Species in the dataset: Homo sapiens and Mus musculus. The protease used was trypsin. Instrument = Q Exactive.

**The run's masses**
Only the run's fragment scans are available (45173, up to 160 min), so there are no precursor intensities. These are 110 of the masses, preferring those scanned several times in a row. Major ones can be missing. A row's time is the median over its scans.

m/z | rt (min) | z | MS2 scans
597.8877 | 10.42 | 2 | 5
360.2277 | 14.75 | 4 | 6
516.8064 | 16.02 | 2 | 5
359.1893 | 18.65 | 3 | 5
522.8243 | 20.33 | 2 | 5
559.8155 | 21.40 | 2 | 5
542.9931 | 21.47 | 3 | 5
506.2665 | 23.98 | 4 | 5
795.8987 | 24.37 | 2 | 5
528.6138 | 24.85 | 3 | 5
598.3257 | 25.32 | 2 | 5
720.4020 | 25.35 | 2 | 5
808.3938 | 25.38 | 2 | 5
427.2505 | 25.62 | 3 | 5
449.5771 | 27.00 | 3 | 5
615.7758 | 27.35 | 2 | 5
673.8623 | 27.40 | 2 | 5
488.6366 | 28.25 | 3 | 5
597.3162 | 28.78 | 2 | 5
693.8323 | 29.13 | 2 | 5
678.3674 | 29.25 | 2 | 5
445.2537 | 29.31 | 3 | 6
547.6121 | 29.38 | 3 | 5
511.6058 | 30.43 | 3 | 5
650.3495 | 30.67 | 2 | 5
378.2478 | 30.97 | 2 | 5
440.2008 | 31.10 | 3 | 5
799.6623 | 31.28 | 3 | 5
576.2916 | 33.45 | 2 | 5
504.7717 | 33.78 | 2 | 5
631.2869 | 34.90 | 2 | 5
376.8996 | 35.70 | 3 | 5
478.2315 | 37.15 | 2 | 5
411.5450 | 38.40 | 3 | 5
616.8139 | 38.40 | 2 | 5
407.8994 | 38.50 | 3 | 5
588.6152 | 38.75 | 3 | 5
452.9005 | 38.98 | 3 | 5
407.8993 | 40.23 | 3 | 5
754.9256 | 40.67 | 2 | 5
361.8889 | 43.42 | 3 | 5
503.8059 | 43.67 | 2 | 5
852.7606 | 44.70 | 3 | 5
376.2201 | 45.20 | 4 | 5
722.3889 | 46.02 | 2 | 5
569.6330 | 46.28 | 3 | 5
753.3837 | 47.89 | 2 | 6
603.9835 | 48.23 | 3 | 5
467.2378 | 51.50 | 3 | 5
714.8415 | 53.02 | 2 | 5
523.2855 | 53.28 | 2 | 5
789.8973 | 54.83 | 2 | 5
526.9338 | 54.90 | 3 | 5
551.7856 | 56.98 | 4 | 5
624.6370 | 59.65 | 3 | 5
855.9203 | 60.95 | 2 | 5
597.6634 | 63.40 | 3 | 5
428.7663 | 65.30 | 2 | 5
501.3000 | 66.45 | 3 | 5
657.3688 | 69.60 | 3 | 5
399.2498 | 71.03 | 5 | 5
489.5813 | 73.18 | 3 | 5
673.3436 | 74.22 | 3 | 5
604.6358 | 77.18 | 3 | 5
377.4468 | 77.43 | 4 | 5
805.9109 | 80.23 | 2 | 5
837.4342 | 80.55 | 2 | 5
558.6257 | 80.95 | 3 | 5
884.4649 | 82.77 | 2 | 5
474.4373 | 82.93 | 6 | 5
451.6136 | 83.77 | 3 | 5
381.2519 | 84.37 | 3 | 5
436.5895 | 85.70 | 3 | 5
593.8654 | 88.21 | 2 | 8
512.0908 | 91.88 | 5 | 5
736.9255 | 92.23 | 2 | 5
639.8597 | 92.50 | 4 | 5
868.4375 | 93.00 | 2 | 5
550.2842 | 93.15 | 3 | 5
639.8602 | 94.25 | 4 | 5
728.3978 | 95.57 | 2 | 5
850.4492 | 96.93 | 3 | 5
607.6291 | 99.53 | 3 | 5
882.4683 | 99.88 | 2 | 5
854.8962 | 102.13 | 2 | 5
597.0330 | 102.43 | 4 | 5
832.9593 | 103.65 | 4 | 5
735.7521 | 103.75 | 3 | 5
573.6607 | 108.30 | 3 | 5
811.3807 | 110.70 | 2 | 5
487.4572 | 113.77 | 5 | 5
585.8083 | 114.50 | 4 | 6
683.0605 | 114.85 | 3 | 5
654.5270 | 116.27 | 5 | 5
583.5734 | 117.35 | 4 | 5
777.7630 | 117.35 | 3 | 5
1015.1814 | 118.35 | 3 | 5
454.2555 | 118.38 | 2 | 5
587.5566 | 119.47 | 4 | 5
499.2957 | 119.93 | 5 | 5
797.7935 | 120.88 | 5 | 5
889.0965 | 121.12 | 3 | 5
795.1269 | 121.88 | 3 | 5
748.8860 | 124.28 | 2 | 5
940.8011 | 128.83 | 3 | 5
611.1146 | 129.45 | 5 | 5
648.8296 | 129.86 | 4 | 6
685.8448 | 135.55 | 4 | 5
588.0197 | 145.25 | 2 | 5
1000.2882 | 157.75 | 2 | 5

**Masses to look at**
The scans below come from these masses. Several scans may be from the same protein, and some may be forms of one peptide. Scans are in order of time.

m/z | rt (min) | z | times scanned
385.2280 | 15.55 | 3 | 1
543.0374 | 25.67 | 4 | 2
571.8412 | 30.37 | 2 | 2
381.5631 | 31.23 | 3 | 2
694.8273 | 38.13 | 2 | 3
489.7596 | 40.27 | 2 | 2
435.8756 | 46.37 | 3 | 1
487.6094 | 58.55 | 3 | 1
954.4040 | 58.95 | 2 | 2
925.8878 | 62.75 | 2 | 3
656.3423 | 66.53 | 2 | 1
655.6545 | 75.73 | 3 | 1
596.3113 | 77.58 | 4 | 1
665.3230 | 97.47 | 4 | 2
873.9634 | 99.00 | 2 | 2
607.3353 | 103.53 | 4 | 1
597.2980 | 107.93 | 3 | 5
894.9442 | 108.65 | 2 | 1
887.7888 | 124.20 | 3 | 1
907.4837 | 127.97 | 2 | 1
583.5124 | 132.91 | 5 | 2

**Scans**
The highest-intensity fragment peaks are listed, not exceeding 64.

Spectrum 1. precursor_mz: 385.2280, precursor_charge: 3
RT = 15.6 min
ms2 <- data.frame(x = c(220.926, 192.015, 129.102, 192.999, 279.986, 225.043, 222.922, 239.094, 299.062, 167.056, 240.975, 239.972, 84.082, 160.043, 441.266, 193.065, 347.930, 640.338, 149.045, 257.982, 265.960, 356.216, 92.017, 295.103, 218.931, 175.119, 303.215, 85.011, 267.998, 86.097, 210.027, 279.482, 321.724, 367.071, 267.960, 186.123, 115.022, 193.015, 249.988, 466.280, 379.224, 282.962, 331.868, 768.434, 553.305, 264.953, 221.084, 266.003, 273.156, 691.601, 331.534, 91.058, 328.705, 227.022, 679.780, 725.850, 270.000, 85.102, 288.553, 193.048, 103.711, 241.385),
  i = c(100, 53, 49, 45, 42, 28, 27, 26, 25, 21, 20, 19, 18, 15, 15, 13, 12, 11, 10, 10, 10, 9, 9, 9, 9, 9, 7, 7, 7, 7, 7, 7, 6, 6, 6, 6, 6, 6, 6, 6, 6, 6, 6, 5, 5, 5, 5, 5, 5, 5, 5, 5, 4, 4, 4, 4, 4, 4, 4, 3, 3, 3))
Marked peaks:
175.119 → y(1) +R
303.215 → y(2) +K
466.280 → y(3) +Y
553.305 → y(4) +S
640.338 → y(5) +S
768.434 → y(6) +K
441.266 → y(7)^2 +I
356.216 → y(9)^3 +GK
273.156 → b(3) +SGK
379.224 → parent-18^3
84.082 → K-17 immonium
86.097 → L/I immonium
Leading candidate: SGKIKSSYKR [high, 90%]

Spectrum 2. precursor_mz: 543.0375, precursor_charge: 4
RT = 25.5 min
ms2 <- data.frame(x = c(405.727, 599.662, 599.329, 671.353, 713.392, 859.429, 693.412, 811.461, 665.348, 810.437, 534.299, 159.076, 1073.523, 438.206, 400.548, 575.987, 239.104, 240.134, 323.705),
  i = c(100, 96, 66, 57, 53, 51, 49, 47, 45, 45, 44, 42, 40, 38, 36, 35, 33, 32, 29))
Marked peaks:
713.392 → y(6)
810.437 → y(7) +P
405.727 → y(7)^2
534.299 → y(9)^2 +EK
599.329 → y(17)^3
159.076 → b(2) +SA
671.353 → b(14)-18^2
599.662 → y(17)^3+i
Leading candidate: SASQAGSKSQAVEKPPSEKPR [high, 90%]

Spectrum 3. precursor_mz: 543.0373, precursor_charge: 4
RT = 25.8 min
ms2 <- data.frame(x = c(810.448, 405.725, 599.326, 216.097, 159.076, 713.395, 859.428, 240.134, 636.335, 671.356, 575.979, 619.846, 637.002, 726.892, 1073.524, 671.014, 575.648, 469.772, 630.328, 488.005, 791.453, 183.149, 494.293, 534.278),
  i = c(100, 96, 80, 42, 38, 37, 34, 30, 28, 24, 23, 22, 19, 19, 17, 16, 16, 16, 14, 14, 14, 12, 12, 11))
Same precursor as scan 2 and at about the same time. Shared peaks include that scan's b(2), y(6), y(7), y(7)^2 and y(17)^3.
Marked peaks:
713.395 → y(6)
810.448 → y(7) +P
405.725 → y(7)^2
469.772 → y(8)^2 +K
726.892 → y(13)^2
575.648 → y(16)^3 +GSK
599.326 → y(17)^3 +A
671.014 → y(19)^3 +SQ
159.076 → b(2) +SA
216.097 → int SQ
636.335 → int PPSEKP
575.979 → y(16)^3+i
Leading candidate: SASQAGSKSQAVEKPPSEKPR [high, 90%]

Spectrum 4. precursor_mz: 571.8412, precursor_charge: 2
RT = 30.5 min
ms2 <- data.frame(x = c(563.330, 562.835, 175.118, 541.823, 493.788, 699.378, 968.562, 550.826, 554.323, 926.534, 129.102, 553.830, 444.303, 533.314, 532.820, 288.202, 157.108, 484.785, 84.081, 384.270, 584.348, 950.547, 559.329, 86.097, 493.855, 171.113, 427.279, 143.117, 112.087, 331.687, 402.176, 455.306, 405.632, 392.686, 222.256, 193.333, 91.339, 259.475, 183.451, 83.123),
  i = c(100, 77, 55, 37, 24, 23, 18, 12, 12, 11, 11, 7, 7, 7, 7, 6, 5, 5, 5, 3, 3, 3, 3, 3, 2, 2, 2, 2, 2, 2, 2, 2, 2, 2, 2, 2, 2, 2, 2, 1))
Marked peaks:
175.118 → y(1) +R
444.303 → y(3) +LR
559.329 → y(4) +D
171.113 → b(2) +GL
455.306 → b(4) +KR
584.348 → b(5) +E
699.378 → b(6) +D
968.562 → b(8) +LR
484.785 → b(8)^2
157.108 → y(1)-18
427.279 → y(3)-17
950.547 → b(8)-18
143.117 → a(2)
562.835 → parent-18^2
563.330 → parent-17^2
84.081 → K-17 immonium
86.097 → L/I immonium
112.087 → R-17 immonium
Leading candidate: GLKREDLRR [very high, 98%]

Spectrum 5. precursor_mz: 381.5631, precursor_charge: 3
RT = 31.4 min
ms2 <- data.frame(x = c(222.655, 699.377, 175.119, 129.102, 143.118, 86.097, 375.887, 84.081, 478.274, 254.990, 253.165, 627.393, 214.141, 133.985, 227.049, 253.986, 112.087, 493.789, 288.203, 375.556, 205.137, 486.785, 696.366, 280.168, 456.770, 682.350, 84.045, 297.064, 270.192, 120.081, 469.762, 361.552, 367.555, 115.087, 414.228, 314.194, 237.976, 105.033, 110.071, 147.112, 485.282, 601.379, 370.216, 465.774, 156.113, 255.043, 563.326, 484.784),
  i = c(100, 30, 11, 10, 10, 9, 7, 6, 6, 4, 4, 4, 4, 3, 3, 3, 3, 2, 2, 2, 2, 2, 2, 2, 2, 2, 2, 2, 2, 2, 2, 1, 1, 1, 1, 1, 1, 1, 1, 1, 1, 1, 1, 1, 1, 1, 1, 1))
Same neutral mass as scan 4, at another charge. Shared peaks include that scan's b(6), b(8)^2 and y(1).
Marked peaks:
175.119 → y(1) +R
222.655 → y(3)^2 +LR
280.168 → y(4)^2 +D
486.785 → y(7)^2 +KRE
699.377 → b(6)
484.784 → b(8)^2 +LR
314.194 → y(2)-17
214.141 → y(3)-17^2
414.228 → y(6)-17^2
478.274 → y(7)-17^2
682.350 → b(6)-17
143.118 → a(2)
375.556 → parent-18^3
375.887 → parent-17^3
270.192 → int LR
84.045 → E-18 immonium
84.081 → K-17 immonium
86.097 → L/I immonium
112.087 → R-17 immonium
485.282 → b(8)^2+i
Leading candidate: GLKREDLRR [very high, 98%]

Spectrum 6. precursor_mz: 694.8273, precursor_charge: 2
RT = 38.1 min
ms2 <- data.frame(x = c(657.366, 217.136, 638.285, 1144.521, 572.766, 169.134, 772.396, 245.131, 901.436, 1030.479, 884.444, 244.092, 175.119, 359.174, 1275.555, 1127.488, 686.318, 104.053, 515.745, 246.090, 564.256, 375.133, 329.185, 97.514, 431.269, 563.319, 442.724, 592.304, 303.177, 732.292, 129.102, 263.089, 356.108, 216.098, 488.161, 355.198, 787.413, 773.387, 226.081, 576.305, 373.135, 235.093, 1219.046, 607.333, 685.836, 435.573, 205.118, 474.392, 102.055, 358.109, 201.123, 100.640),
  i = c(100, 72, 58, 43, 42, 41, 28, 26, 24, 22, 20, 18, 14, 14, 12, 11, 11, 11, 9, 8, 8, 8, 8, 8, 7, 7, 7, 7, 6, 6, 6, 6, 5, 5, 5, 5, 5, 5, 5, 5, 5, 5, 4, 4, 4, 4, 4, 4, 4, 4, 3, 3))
Marked peaks:
175.119 → y(1) +R
303.177 → y(2) +Q
431.269 → y(3) +K
657.366 → y(5) +PE
329.185 → y(5)^2
772.396 → y(6) +D
901.436 → y(7) +E
1030.479 → y(8) +E
515.745 → y(8)^2
1144.521 → y(9) +N
572.766 → y(9)^2
1275.555 → y(10) +M
638.285 → y(10)^2
245.131 → b(2) +IM
359.174 → b(3) +N
732.292 → b(6) +EED
1127.488 → y(9)-17
564.256 → y(9)-17^2
217.136 → a(2)
686.318 → parent-17^2
216.098 → int NE-28
226.081 → int NE-18
244.092 → int NE
246.090 → int MN
355.198 → int PEK
373.135 → int NEE
375.133 → int MNE
488.161 → int NEED
102.055 → E immonium
104.053 → M immonium
Leading candidate: IMNEEDPEKQR [very high, 99%]

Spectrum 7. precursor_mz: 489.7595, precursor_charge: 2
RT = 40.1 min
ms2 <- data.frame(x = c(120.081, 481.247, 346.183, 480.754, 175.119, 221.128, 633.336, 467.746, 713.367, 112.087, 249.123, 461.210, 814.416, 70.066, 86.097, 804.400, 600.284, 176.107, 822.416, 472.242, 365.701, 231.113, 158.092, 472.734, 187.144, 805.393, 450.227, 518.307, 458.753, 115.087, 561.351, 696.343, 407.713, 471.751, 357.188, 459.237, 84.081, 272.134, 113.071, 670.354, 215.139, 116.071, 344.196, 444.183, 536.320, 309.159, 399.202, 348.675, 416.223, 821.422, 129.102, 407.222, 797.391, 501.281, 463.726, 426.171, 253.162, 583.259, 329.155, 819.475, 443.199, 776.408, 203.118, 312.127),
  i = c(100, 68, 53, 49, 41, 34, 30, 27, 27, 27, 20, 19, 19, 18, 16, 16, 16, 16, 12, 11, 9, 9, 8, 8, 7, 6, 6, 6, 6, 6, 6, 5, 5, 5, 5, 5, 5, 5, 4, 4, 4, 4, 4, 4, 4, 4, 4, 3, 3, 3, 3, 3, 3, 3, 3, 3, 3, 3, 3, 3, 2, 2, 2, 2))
Marked peaks:
175.119 → y(1) +R
346.183 → y(3) +GN
461.210 → y(4) +D
309.159 → y(5)^2 +R
365.701 → y(6)^2 +L
416.223 → y(7)^2 +T
249.123 → b(2) +FT
518.307 → b(4) +LR
633.336 → b(5) +D
804.400 → b(7) +GN
158.092 → y(1)-17
272.134 → y(2)-17
329.155 → y(3)-17
443.199 → y(4)-18
444.183 → y(4)-17
600.284 → y(5)-17
713.367 → y(6)-17
357.188 → y(6)-17^2
814.416 → y(7)-17
407.222 → y(7)-18^2
407.713 → y(7)-17^2
344.196 → b(3)-18
501.281 → b(4)-17
221.128 → a(2)
776.408 → a(7)
480.754 → parent-18^2
481.247 → parent-17^2
187.144 → int TL-28
215.139 → int TL
86.097 → L/I immonium
112.087 → R-17 immonium
120.081 → F immonium
Leading candidate: FTLRDGNR [very high, 99%]

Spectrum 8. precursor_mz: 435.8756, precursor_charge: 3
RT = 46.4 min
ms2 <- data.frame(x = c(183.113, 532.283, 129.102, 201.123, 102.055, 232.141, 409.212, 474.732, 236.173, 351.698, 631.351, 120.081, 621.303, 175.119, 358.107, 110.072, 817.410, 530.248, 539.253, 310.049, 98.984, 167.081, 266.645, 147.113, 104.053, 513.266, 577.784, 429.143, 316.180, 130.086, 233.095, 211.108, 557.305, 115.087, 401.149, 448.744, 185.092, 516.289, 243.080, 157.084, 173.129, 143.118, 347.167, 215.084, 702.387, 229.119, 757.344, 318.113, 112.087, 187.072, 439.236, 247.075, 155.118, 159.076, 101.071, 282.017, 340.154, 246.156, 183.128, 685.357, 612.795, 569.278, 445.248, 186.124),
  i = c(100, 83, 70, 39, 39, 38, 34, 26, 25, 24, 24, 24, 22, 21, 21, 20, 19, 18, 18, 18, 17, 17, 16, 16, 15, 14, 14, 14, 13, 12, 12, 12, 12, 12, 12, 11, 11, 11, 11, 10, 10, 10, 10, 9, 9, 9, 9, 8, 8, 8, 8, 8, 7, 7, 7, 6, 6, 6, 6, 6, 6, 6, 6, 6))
Marked peaks:
175.119 → y(1) +R
232.141 → y(2) +G
347.167 → y(3) +D
532.283 → y(5) +GK
266.645 → y(5)^2
631.351 → y(6) +V
316.180 → y(6)^2
702.387 → y(7) +A
351.698 → y(7)^2
817.410 → y(8) +D
409.212 → y(8)^2
474.732 → y(9)^2 +M
539.253 → y(10)^2 +E
229.119 → b(2) +EV
685.357 → y(7)-17
530.248 → y(10)-18^2
211.108 → b(2)-18
340.154 → b(3)-18
102.055 → a(1)
201.123 → a(2)
159.076 → int DA-28
186.124 → int GK
187.072 → int DA
247.075 → int MD
318.113 → int MDA
104.053 → M immonium
112.087 → R-17 immonium
Leading candidate: EVEMDAVGKDGR [very high, 99%]

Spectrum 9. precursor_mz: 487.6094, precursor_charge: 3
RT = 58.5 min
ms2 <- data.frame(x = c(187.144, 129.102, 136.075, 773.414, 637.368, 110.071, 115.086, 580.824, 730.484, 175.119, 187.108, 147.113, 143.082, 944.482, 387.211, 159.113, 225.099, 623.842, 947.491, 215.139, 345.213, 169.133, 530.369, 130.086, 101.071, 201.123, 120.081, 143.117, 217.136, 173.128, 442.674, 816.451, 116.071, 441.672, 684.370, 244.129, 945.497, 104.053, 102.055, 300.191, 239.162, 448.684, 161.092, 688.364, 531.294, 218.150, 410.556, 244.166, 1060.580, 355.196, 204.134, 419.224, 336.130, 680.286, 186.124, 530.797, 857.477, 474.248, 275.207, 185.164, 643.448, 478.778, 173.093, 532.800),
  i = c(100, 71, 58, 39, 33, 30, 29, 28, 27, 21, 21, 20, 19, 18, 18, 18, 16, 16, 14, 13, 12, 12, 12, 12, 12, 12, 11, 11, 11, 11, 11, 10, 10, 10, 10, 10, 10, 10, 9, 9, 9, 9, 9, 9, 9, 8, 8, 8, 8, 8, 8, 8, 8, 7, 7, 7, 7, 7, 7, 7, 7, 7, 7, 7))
Marked peaks:
147.113 → y(1) +K
345.213 → y(3) +PT
688.364 → y(6) +NQT
816.451 → y(7) +K
947.491 → y(8) +M
474.248 → y(8)^2
1060.580 → y(9) +I
530.797 → y(9)^2
623.842 → y(11)^2 +SV
215.139 → b(2) +TI
129.102 → y(1)-18
130.086 → y(1)-17
116.071 → y(2)-17^2
187.144 → a(2)
300.191 → int ISV
101.071 → Q immonium
104.053 → M immonium
531.294 → y(9)^2+i
Leading candidate: TISVIMKNQTPTK [very high, 99%]

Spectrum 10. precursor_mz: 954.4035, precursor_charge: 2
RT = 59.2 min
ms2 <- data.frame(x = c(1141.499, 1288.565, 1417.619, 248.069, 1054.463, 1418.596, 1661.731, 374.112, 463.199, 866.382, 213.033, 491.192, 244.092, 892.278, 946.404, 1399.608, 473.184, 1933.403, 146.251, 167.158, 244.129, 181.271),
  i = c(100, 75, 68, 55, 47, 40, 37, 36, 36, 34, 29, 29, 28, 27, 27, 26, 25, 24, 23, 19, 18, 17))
Marked peaks:
866.382 → y(9)
1054.463 → y(11) +TS
1141.499 → y(12) +S
1288.565 → y(13) +F
1417.619 → y(14) +E
248.069 → b(2) +SC(cam)
491.192 → b(5) +SGV
1399.608 → y(14)-18
374.112 → b(4)-18
473.184 → b(5)-18
463.199 → a(5)
244.129 → int SGV
Leading candidate: SC(cam)SGVEFSTSGSSNTDTGK [high, 90%]

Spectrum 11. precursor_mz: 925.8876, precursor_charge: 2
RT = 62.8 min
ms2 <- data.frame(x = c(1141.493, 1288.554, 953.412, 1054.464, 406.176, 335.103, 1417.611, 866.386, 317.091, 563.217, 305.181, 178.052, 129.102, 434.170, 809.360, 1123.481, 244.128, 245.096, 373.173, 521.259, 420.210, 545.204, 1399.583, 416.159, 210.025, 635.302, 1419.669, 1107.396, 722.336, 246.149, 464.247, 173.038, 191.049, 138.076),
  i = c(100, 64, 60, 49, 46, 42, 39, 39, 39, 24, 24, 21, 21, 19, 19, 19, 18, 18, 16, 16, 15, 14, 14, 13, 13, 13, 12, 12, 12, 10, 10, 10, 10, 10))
Relative to scan 10, this peptide measures about 57.03 Da lighter. The peaks in common include that scan's y(9), y(11), y(12), y(13) and y(14). Shifted by that mass: scan 10's b(5) to 434.170.
Marked peaks:
305.181 → y(3) +TGK
420.210 → y(4) +D
521.259 → y(5) +T
635.302 → y(6) +N
722.336 → y(7) +S
809.360 → y(8) +S
866.386 → y(9) +G
953.412 → y(10) +S
1054.464 → y(11) +T
1141.493 → y(12) +S
1288.554 → y(13) +F
1417.611 → y(14) +E
191.049 → b(2) +SC
335.103 → b(4) +SG
434.170 → b(5) +V
563.217 → b(6) +E
129.102 → y(1)-18
1123.481 → y(12)-18
1399.583 → y(14)-18
173.038 → b(2)-18
317.091 → b(4)-18
416.159 → b(5)-18
545.204 → b(6)-18
406.176 → a(5)
244.128 → int SGV
373.173 → int SGVE
Leading candidate: SCSGVEFSTSGSSNTDTGK [very high, 99%]

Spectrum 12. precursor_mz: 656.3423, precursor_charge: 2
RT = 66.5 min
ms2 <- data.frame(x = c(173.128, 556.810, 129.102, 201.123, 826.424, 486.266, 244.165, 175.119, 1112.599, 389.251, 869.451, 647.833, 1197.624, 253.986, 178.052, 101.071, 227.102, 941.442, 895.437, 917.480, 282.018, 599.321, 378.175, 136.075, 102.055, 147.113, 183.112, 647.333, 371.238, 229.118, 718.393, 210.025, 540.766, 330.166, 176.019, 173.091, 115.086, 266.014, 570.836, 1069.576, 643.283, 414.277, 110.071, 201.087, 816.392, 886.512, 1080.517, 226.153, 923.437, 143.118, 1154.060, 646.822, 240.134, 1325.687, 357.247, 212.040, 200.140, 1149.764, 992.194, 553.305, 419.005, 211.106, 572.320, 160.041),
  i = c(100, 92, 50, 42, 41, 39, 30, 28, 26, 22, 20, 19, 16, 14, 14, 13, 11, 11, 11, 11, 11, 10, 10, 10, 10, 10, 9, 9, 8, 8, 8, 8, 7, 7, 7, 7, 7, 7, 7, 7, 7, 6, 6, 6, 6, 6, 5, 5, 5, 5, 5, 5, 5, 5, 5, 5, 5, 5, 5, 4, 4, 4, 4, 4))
Marked peaks:
175.119 → y(1) +R
826.424 → y(7)
941.442 → y(8) +N(deam)
371.238 → b(3) +LTR
486.266 → b(4) +N(deam)
917.480 → b(8)
378.175 → y(3)-17
1080.517 → y(9)-17
540.766 → y(9)-17^2
647.333 → parent-18^2
647.833 → parent-17^2
136.075 → Y immonium
Leading candidate: LTRN(deam)NFAVGYR [low, 50%]

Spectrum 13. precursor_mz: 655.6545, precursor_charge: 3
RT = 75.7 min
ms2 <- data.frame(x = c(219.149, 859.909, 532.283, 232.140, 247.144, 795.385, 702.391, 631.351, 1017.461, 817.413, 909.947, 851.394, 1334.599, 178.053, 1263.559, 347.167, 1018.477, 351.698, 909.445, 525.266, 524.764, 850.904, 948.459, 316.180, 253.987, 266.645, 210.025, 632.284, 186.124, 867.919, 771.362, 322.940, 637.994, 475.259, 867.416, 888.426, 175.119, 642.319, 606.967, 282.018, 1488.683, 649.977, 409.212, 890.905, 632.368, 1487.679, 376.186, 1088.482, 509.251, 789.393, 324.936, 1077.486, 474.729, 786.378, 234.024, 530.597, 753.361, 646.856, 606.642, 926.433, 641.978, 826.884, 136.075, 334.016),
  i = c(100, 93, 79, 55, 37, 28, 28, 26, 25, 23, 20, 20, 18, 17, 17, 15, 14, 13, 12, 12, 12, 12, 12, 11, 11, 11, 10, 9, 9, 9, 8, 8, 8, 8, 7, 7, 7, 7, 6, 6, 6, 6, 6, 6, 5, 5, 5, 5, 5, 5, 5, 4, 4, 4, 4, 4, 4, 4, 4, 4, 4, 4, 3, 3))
Relative to scan 8, this peptide measures about 659.34 Da heavier. The peaks in common include that scan's y(5)^2, y(6), y(6)^2, y(7), y(7)^2, y(8), y(8)^2 and y(9)^2.
Marked peaks:
175.119 → y(1) +R
232.140 → y(2) +G
347.167 → y(3) +D
475.259 → y(4) +K
532.283 → y(5) +G
266.645 → y(5)^2
631.351 → y(6) +V
316.180 → y(6)^2
702.391 → y(7) +A
351.698 → y(7)^2
817.413 → y(8) +D
409.212 → y(8)^2
948.459 → y(9) +M
474.729 → y(9)^2
1077.486 → y(10) +E
795.385 → y(15)^2
530.597 → y(15)^3
859.909 → y(16)^2 +E
909.445 → y(17)^2 +V
247.144 → b(2) +FV
376.186 → b(3) +E
789.393 → b(7)
509.251 → b(9)^2 +VE
1263.559 → b(11) +MD
632.284 → b(11)^2
1334.599 → b(12) +A
867.416 → b(16)^2
786.378 → y(15)-18^2
850.904 → y(16)-18^2
851.394 → y(16)-17^2
219.149 → a(2)
649.977 → parent-17^3
186.124 → int GK
867.919 → b(16)^2+i
909.947 → y(17)^2+i
Leading candidate: FVEGAREVEMDAVGKDGR [very high, 99%]

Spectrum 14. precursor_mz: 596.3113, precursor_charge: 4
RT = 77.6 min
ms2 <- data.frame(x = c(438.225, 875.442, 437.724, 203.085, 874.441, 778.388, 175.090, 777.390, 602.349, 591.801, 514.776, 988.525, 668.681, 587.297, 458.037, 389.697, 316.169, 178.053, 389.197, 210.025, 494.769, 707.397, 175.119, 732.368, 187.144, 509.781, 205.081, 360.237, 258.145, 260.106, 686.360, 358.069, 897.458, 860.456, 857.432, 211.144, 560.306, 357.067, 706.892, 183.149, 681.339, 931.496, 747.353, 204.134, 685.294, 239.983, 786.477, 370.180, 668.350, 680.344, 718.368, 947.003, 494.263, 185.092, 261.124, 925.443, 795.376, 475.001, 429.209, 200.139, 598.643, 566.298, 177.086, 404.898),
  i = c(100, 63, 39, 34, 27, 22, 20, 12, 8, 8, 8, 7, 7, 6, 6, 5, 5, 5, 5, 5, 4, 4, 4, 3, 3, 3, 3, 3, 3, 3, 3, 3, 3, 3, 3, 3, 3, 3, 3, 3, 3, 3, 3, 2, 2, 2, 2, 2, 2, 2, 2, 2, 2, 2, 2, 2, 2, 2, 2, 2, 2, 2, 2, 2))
Marked peaks: -
Leading candidate: unidentified

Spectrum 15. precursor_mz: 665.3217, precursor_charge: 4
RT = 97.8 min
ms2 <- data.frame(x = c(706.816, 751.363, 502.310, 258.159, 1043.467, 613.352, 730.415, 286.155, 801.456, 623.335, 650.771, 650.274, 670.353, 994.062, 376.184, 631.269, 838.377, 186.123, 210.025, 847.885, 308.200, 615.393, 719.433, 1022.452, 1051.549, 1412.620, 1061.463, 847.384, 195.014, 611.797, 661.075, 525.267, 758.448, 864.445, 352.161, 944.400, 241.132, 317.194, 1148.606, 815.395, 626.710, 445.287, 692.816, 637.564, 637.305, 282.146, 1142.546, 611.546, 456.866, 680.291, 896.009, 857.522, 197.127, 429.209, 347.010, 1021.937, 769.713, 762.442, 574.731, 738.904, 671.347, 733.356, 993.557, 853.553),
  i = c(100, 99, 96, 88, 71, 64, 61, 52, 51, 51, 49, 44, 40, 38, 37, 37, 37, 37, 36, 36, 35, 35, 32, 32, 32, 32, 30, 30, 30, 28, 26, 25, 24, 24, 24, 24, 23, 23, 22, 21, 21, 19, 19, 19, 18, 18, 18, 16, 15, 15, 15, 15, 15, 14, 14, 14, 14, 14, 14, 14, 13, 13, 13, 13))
Marked peaks:
317.194 → y(3) +AAR
445.287 → y(4) +K
502.310 → y(5) +G
615.393 → y(6) +L
308.200 → y(6)^2
730.415 → y(7) +D
801.456 → y(8) +A
1051.549 → y(10) +SY
1148.606 → y(11) +P
623.335 → y(12)^2 +P
650.771 → b(11)^2
847.885 → b(15)^2
1022.452 → b(18)^2 +YAD
661.075 → parent-17^4
282.146 → int PPS
631.269 → int PPSYAD
Leading candidate: THGQTC(cam)ARPMC(cam)IPPSYADLGKAAR [high, 90%]

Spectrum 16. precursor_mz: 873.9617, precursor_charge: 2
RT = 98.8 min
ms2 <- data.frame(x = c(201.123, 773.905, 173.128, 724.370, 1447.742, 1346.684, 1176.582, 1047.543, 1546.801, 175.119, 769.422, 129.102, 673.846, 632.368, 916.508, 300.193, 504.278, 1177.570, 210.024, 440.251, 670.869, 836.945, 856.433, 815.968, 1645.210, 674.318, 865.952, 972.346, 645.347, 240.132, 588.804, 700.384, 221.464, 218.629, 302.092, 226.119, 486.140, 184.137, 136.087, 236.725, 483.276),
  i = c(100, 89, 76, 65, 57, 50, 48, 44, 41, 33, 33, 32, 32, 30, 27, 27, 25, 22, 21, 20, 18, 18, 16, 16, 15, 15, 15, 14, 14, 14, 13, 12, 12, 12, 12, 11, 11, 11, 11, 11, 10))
Marked peaks:
175.119 → y(1) +R
504.278 → y(4) +SLE
632.368 → y(5) +K
769.422 → y(6) +H
916.508 → y(7) +F
1047.543 → y(8) +M
1176.582 → y(9) +E
588.804 → y(9)^2
645.347 → y(10)^2 +I
1346.684 → y(11) +G
673.846 → y(11)^2
1447.742 → y(12) +T
724.370 → y(12)^2
1546.801 → y(13) +V
773.905 → y(13)^2
201.123 → b(2) +TV
300.193 → b(3) +V
700.384 → b(7)
440.251 → b(5)-18
173.128 → a(2)
Leading candidate: TVVTGIEMFHKSLER [very high, 99%]

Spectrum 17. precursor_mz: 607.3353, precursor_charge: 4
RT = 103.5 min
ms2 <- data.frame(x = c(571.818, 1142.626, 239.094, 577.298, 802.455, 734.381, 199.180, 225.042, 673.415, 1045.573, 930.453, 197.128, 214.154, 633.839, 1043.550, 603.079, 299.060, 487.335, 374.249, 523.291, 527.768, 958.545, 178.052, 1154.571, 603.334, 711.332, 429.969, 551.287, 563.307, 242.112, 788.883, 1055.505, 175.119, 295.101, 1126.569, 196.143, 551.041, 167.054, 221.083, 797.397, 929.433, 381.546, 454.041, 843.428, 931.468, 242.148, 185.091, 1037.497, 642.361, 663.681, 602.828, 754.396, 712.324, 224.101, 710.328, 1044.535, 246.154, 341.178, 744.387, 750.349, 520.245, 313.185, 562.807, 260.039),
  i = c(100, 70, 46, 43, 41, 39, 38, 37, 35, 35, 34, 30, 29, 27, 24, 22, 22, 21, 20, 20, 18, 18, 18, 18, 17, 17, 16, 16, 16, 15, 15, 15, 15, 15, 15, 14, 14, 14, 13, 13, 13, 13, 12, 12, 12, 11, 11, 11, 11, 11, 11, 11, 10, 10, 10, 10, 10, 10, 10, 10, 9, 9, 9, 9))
Marked peaks:
175.119 → y(1) +R
246.154 → y(2) +A
374.249 → y(3) +K
487.335 → y(4) +I
673.415 → y(5) +W
802.455 → y(6) +E
958.545 → y(8) +GV
1045.573 → y(9) +S
523.291 → y(9)^2
1142.626 → y(10) +P
571.818 → y(10)^2
381.546 → y(10)^3
242.148 → b(2) +QL
562.807 → y(10)-18^2
563.307 → y(10)-17^2
1055.505 → b(11)-17
527.768 → b(11)-18^2
1154.571 → b(12)-17
577.298 → b(12)-18^2
633.839 → b(13)-18^2
754.396 → b(16)-18^2
214.154 → a(2)
602.828 → parent-18^4
603.079 → parent-17^4
185.091 → int PS
224.101 → int PSG-18
242.112 → int PSG
341.178 → int PSGV
603.334 → parent-17^4+i
Leading candidate: QLSSSGRPTASVIPSGVEWIKAR [high, 90%]

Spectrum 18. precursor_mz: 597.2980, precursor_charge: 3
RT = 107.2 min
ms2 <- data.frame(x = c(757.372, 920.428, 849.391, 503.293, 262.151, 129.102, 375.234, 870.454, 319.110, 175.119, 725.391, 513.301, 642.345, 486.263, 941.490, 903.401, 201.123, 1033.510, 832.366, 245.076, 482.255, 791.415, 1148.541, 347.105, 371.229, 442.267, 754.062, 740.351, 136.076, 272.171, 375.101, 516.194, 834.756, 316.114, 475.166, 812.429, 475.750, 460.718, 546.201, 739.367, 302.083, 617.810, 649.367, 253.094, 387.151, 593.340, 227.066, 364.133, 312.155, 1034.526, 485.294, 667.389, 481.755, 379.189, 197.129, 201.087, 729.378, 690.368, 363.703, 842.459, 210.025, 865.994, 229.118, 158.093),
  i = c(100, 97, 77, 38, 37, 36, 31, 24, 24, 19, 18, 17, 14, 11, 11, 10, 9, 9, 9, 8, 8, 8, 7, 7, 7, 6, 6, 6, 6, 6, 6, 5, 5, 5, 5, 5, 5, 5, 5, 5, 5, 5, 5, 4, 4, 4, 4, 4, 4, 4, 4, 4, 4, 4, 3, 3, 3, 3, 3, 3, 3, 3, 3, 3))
Marked peaks:
175.119 → y(1) +R
375.234 → y(3) +SI
757.372 → y(6) +NMH
379.189 → y(6)^2
920.428 → y(7) +Y
460.718 → y(7)^2
442.267 → b(4)
158.093 → y(1)-17
739.367 → y(6)-18
740.351 → y(6)-17
903.401 → y(7)-17
136.076 → Y immonium
Leading candidate: ALEKQNNAYNMHSIR selected as M+1 [low, 50%] / EDGLKYYRMMQTVR [very low, 10%]

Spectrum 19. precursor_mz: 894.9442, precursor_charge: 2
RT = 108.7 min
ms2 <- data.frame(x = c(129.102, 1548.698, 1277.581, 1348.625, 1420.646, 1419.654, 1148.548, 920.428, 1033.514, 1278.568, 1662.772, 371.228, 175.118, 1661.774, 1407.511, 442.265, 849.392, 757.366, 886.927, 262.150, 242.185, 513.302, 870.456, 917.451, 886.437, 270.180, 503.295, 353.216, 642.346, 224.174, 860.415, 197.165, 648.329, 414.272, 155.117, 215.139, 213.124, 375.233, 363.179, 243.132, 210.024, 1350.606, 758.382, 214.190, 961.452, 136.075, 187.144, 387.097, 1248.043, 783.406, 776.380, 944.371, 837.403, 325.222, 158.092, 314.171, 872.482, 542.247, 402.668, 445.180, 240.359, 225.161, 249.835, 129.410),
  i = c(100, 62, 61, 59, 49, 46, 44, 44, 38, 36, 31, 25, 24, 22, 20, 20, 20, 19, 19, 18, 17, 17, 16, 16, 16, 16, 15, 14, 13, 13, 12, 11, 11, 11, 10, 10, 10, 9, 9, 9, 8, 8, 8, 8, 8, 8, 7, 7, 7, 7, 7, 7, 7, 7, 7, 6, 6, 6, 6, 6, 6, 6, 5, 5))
Marked peaks:
175.118 → y(1) +R
375.233 → y(3) +SI
757.366 → y(6) +NMH
920.428 → y(7) +Y
314.171 → b(3) +ALE
442.265 → b(4) +K
1277.581 → b(11)
158.092 → y(1)-17
414.272 → a(4)
886.437 → parent-17^2
136.075 → Y immonium
Leading candidate: ALEKQNNAYNMHSIR [very high, 99%]

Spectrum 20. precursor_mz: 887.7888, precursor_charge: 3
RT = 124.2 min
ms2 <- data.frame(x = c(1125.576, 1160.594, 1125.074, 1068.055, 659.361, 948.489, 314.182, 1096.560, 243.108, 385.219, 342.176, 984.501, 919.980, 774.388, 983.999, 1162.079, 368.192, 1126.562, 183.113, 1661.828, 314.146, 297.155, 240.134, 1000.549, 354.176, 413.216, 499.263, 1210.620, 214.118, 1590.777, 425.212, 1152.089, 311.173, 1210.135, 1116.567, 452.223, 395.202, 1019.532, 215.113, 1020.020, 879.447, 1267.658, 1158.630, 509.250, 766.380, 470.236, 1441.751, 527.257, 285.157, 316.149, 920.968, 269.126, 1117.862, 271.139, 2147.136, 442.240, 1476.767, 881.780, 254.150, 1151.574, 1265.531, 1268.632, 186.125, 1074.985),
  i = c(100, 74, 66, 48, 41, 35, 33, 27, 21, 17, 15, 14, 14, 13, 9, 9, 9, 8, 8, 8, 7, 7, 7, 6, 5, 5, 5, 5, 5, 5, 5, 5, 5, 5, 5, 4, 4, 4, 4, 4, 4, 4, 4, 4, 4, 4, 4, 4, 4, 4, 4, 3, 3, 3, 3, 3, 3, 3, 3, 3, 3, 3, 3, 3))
Marked peaks:
659.361 → y(5)
774.388 → y(6) +D
1000.549 → y(8) +LL
1158.630 → y(10) +SA
1441.751 → y(13) +PGE
919.980 → y(17)^2
948.489 → y(18)^2 +G
983.999 → y(19)^2 +A
1019.532 → y(20)^2 +A
1068.055 → y(21)^2 +P
1096.560 → y(22)^2 +G
1125.074 → y(23)^2 +G
1160.594 → y(24)^2 +A
1210.135 → y(25)^2 +V
243.108 → b(4)
342.176 → b(5) +V
413.216 → b(6) +A
470.236 → b(7) +G
527.257 → b(8) +G
766.380 → b(11) +PAA
1590.777 → b(20)
1151.574 → y(24)-18^2
1152.089 → y(24)-17^2
395.202 → b(6)-18
452.223 → b(7)-18
509.250 → b(8)-18
1116.567 → b(15)-17
879.447 → b(22)-17^2
215.113 → a(4)
314.182 → a(5)
385.219 → a(6)
442.240 → a(7)
499.263 → a(8)
881.780 → parent-18^3
214.118 → int GGV
240.134 → int PAA
285.157 → int AGGV
297.155 → int GPAA
984.501 → y(19)^2+i
1125.576 → y(23)^2+i
Leading candidate: GAGGVAGGPAAGPGRSPGESALLDGWLQR [very high, 99%]

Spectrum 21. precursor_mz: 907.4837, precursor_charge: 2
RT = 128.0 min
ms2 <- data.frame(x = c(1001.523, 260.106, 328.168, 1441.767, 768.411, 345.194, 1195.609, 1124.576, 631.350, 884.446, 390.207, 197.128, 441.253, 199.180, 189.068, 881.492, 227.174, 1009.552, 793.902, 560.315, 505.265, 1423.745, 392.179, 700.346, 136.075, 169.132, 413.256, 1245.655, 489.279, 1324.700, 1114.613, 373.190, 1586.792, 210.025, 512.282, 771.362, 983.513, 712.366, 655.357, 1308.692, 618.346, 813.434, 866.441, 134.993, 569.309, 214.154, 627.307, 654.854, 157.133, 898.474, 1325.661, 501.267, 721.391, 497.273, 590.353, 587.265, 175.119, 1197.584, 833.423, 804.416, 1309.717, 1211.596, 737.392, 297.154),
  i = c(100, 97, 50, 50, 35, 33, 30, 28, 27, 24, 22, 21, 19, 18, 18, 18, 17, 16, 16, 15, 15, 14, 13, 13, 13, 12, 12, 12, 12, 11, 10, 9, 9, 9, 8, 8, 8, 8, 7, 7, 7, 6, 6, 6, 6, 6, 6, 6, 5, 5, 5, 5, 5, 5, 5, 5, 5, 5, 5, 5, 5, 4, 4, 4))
Marked peaks:
618.346 → y(6)
833.423 → y(8) +QS
1001.523 → y(10) +PA
501.267 → y(10)^2
1114.613 → y(11) +I
1245.655 → y(12) +M
1441.767 → y(14) +PV
721.391 → y(14)^2
189.068 → b(2) +MG
260.106 → b(3) +A
373.190 → b(4) +I
569.309 → b(6) +PV
700.346 → b(7) +M
813.434 → b(8) +I
1324.700 → b(13)
983.513 → y(10)-18
1423.745 → y(14)-18
345.194 → a(4)
898.474 → parent-18^2
297.154 → int PAQ
328.168 → int PVM
441.253 → int IPVM
512.282 → int PAQSK
627.307 → int PAQSKD
Leading candidate: MGAIPVMIPAQSKDGSIV [very high, 98%]
Likely also present: LLYDLADQLHAAVGASR, charge 2, m/z 906.98; its peaks: y(1) 175.119, b(2) 227.174, y(4) 390.207, y(5) 489.279, b(4) 505.265, y(6) 560.315, y(7) 631.350, y(8) 768.411, b(7) 804.416, y(9) 881.492, y(10) 1009.552, y(11) 1124.576, y(12) 1195.609, y(13) 1308.692, y(15) 1586.792

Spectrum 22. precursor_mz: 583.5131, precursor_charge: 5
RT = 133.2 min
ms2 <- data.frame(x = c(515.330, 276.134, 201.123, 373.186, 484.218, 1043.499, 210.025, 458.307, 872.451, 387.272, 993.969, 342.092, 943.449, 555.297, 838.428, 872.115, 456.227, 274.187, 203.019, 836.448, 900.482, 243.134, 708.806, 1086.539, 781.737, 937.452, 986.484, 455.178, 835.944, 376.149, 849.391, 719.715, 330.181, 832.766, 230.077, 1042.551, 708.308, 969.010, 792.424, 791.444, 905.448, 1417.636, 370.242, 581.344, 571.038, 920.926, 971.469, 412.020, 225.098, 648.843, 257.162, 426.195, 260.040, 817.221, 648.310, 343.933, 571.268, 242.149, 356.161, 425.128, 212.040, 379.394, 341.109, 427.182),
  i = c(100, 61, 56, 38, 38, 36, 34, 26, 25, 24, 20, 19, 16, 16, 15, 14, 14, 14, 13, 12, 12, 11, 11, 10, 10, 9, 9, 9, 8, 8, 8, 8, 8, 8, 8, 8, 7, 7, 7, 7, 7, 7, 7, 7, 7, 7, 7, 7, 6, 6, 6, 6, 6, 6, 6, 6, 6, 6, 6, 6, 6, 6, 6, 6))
Marked peaks:
274.187 → y(2) +VR
387.272 → y(3) +L
458.307 → y(4) +A
515.330 → y(5) +G
792.424 → y(15)^2
835.944 → y(16)^2 +S
781.737 → y(21)^3
838.428 → y(23)^3 +GI
872.115 → y(24)^3 +T
201.123 → b(2) +TV
900.482 → b(16)^2
1086.539 → b(20)^2
257.162 → y(2)-17
370.242 → y(3)-17
242.149 → int LGA
836.448 → y(16)^2+i
872.451 → y(24)^3+i
Leading candidate: TVVTGIEMFHKSLERAEAGDNLGALVR [high, 90%]

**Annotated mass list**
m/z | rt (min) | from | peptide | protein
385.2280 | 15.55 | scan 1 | SGKIKSSYKR | VDAC2
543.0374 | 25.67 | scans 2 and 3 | SASQAGSKSQAVEKPPSEKPR | CENPV
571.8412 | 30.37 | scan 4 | GLKREDLRR | TUFM
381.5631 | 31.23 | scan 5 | GLKREDLRR | TUFM
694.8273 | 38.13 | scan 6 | IMNEEDPEKQR | CCDC47
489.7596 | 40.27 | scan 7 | FTLRDGNR | TUFM
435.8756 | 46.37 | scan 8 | EVEMDAVGKDGR | CPS1
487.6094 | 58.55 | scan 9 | TISVIMKNQTPTK | SQOR
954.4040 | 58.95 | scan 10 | SC(cam)SGVEFSTSGSSNTDTGK | VDAC2
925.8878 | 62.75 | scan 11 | SCSGVEFSTSGSSNTDTGK | VDAC2
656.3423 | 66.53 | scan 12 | LTRN(deam)NFAVGYR (uncertain) | VDAC2, if the peptide is right
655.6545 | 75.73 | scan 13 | FVEGAREVEMDAVGKDGR | CPS1
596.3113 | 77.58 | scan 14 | unknown | -
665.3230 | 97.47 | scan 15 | THGQTC(cam)ARPMC(cam)IPPSYADLGKAAR | VDAC2
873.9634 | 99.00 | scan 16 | TVVTGIEMFHKSLER | TUFM
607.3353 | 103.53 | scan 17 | QLSSSGRPTASVIPSGVEWIKAR | SQOR
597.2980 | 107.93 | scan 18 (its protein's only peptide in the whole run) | ALEKQNNAYNMHSIR selected as M+1 (only a guess) | Ppp2r5a, if the peptide is right (rests on one peptide)
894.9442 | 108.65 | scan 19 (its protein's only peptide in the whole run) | ALEKQNNAYNMHSIR | Ppp2r5a (rests on one peptide)
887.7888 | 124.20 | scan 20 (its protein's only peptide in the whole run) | GAGGVAGGPAAGPGRSPGESALLDGWLQR | SLC25A28 (rests on one peptide)
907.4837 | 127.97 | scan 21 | MGAIPVMIPAQSKDGSIV | CXADR
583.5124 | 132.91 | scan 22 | TVVTGIEMFHKSLERAEAGDNLGALVR | TUFM

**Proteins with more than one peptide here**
- Scans 1, 10, 11 and 15: 3 peptides of Non-selective voltage-gated ion channel VDAC2 (VDAC2, P45880). These scans cover residues 3-26, 46-64 and 122-131 of its 294 residues. Scan 12 may belong here too.
- Scans 4, 5, 7, 16 and 22: 4 peptides of Elongation factor Tu, mitochondrial (TUFM, P49411). These scans cover residues 304-339 and 425-432 of its 455 residues.
- Scans 8 and 13: 2 peptides of Carbamoyl-phosphate synthase [ammonia], mitochondrial (CPS1, P31327). These scans cover residues 1169-1186 of its 1500 residues.
- Scans 9 and 17: 2 peptides of Sulfide:quinone oxidoreductase, mitochondrial (SQOR, Q9Y6N5). These scans cover residues 95-117 and 359-371 of its 450 residues.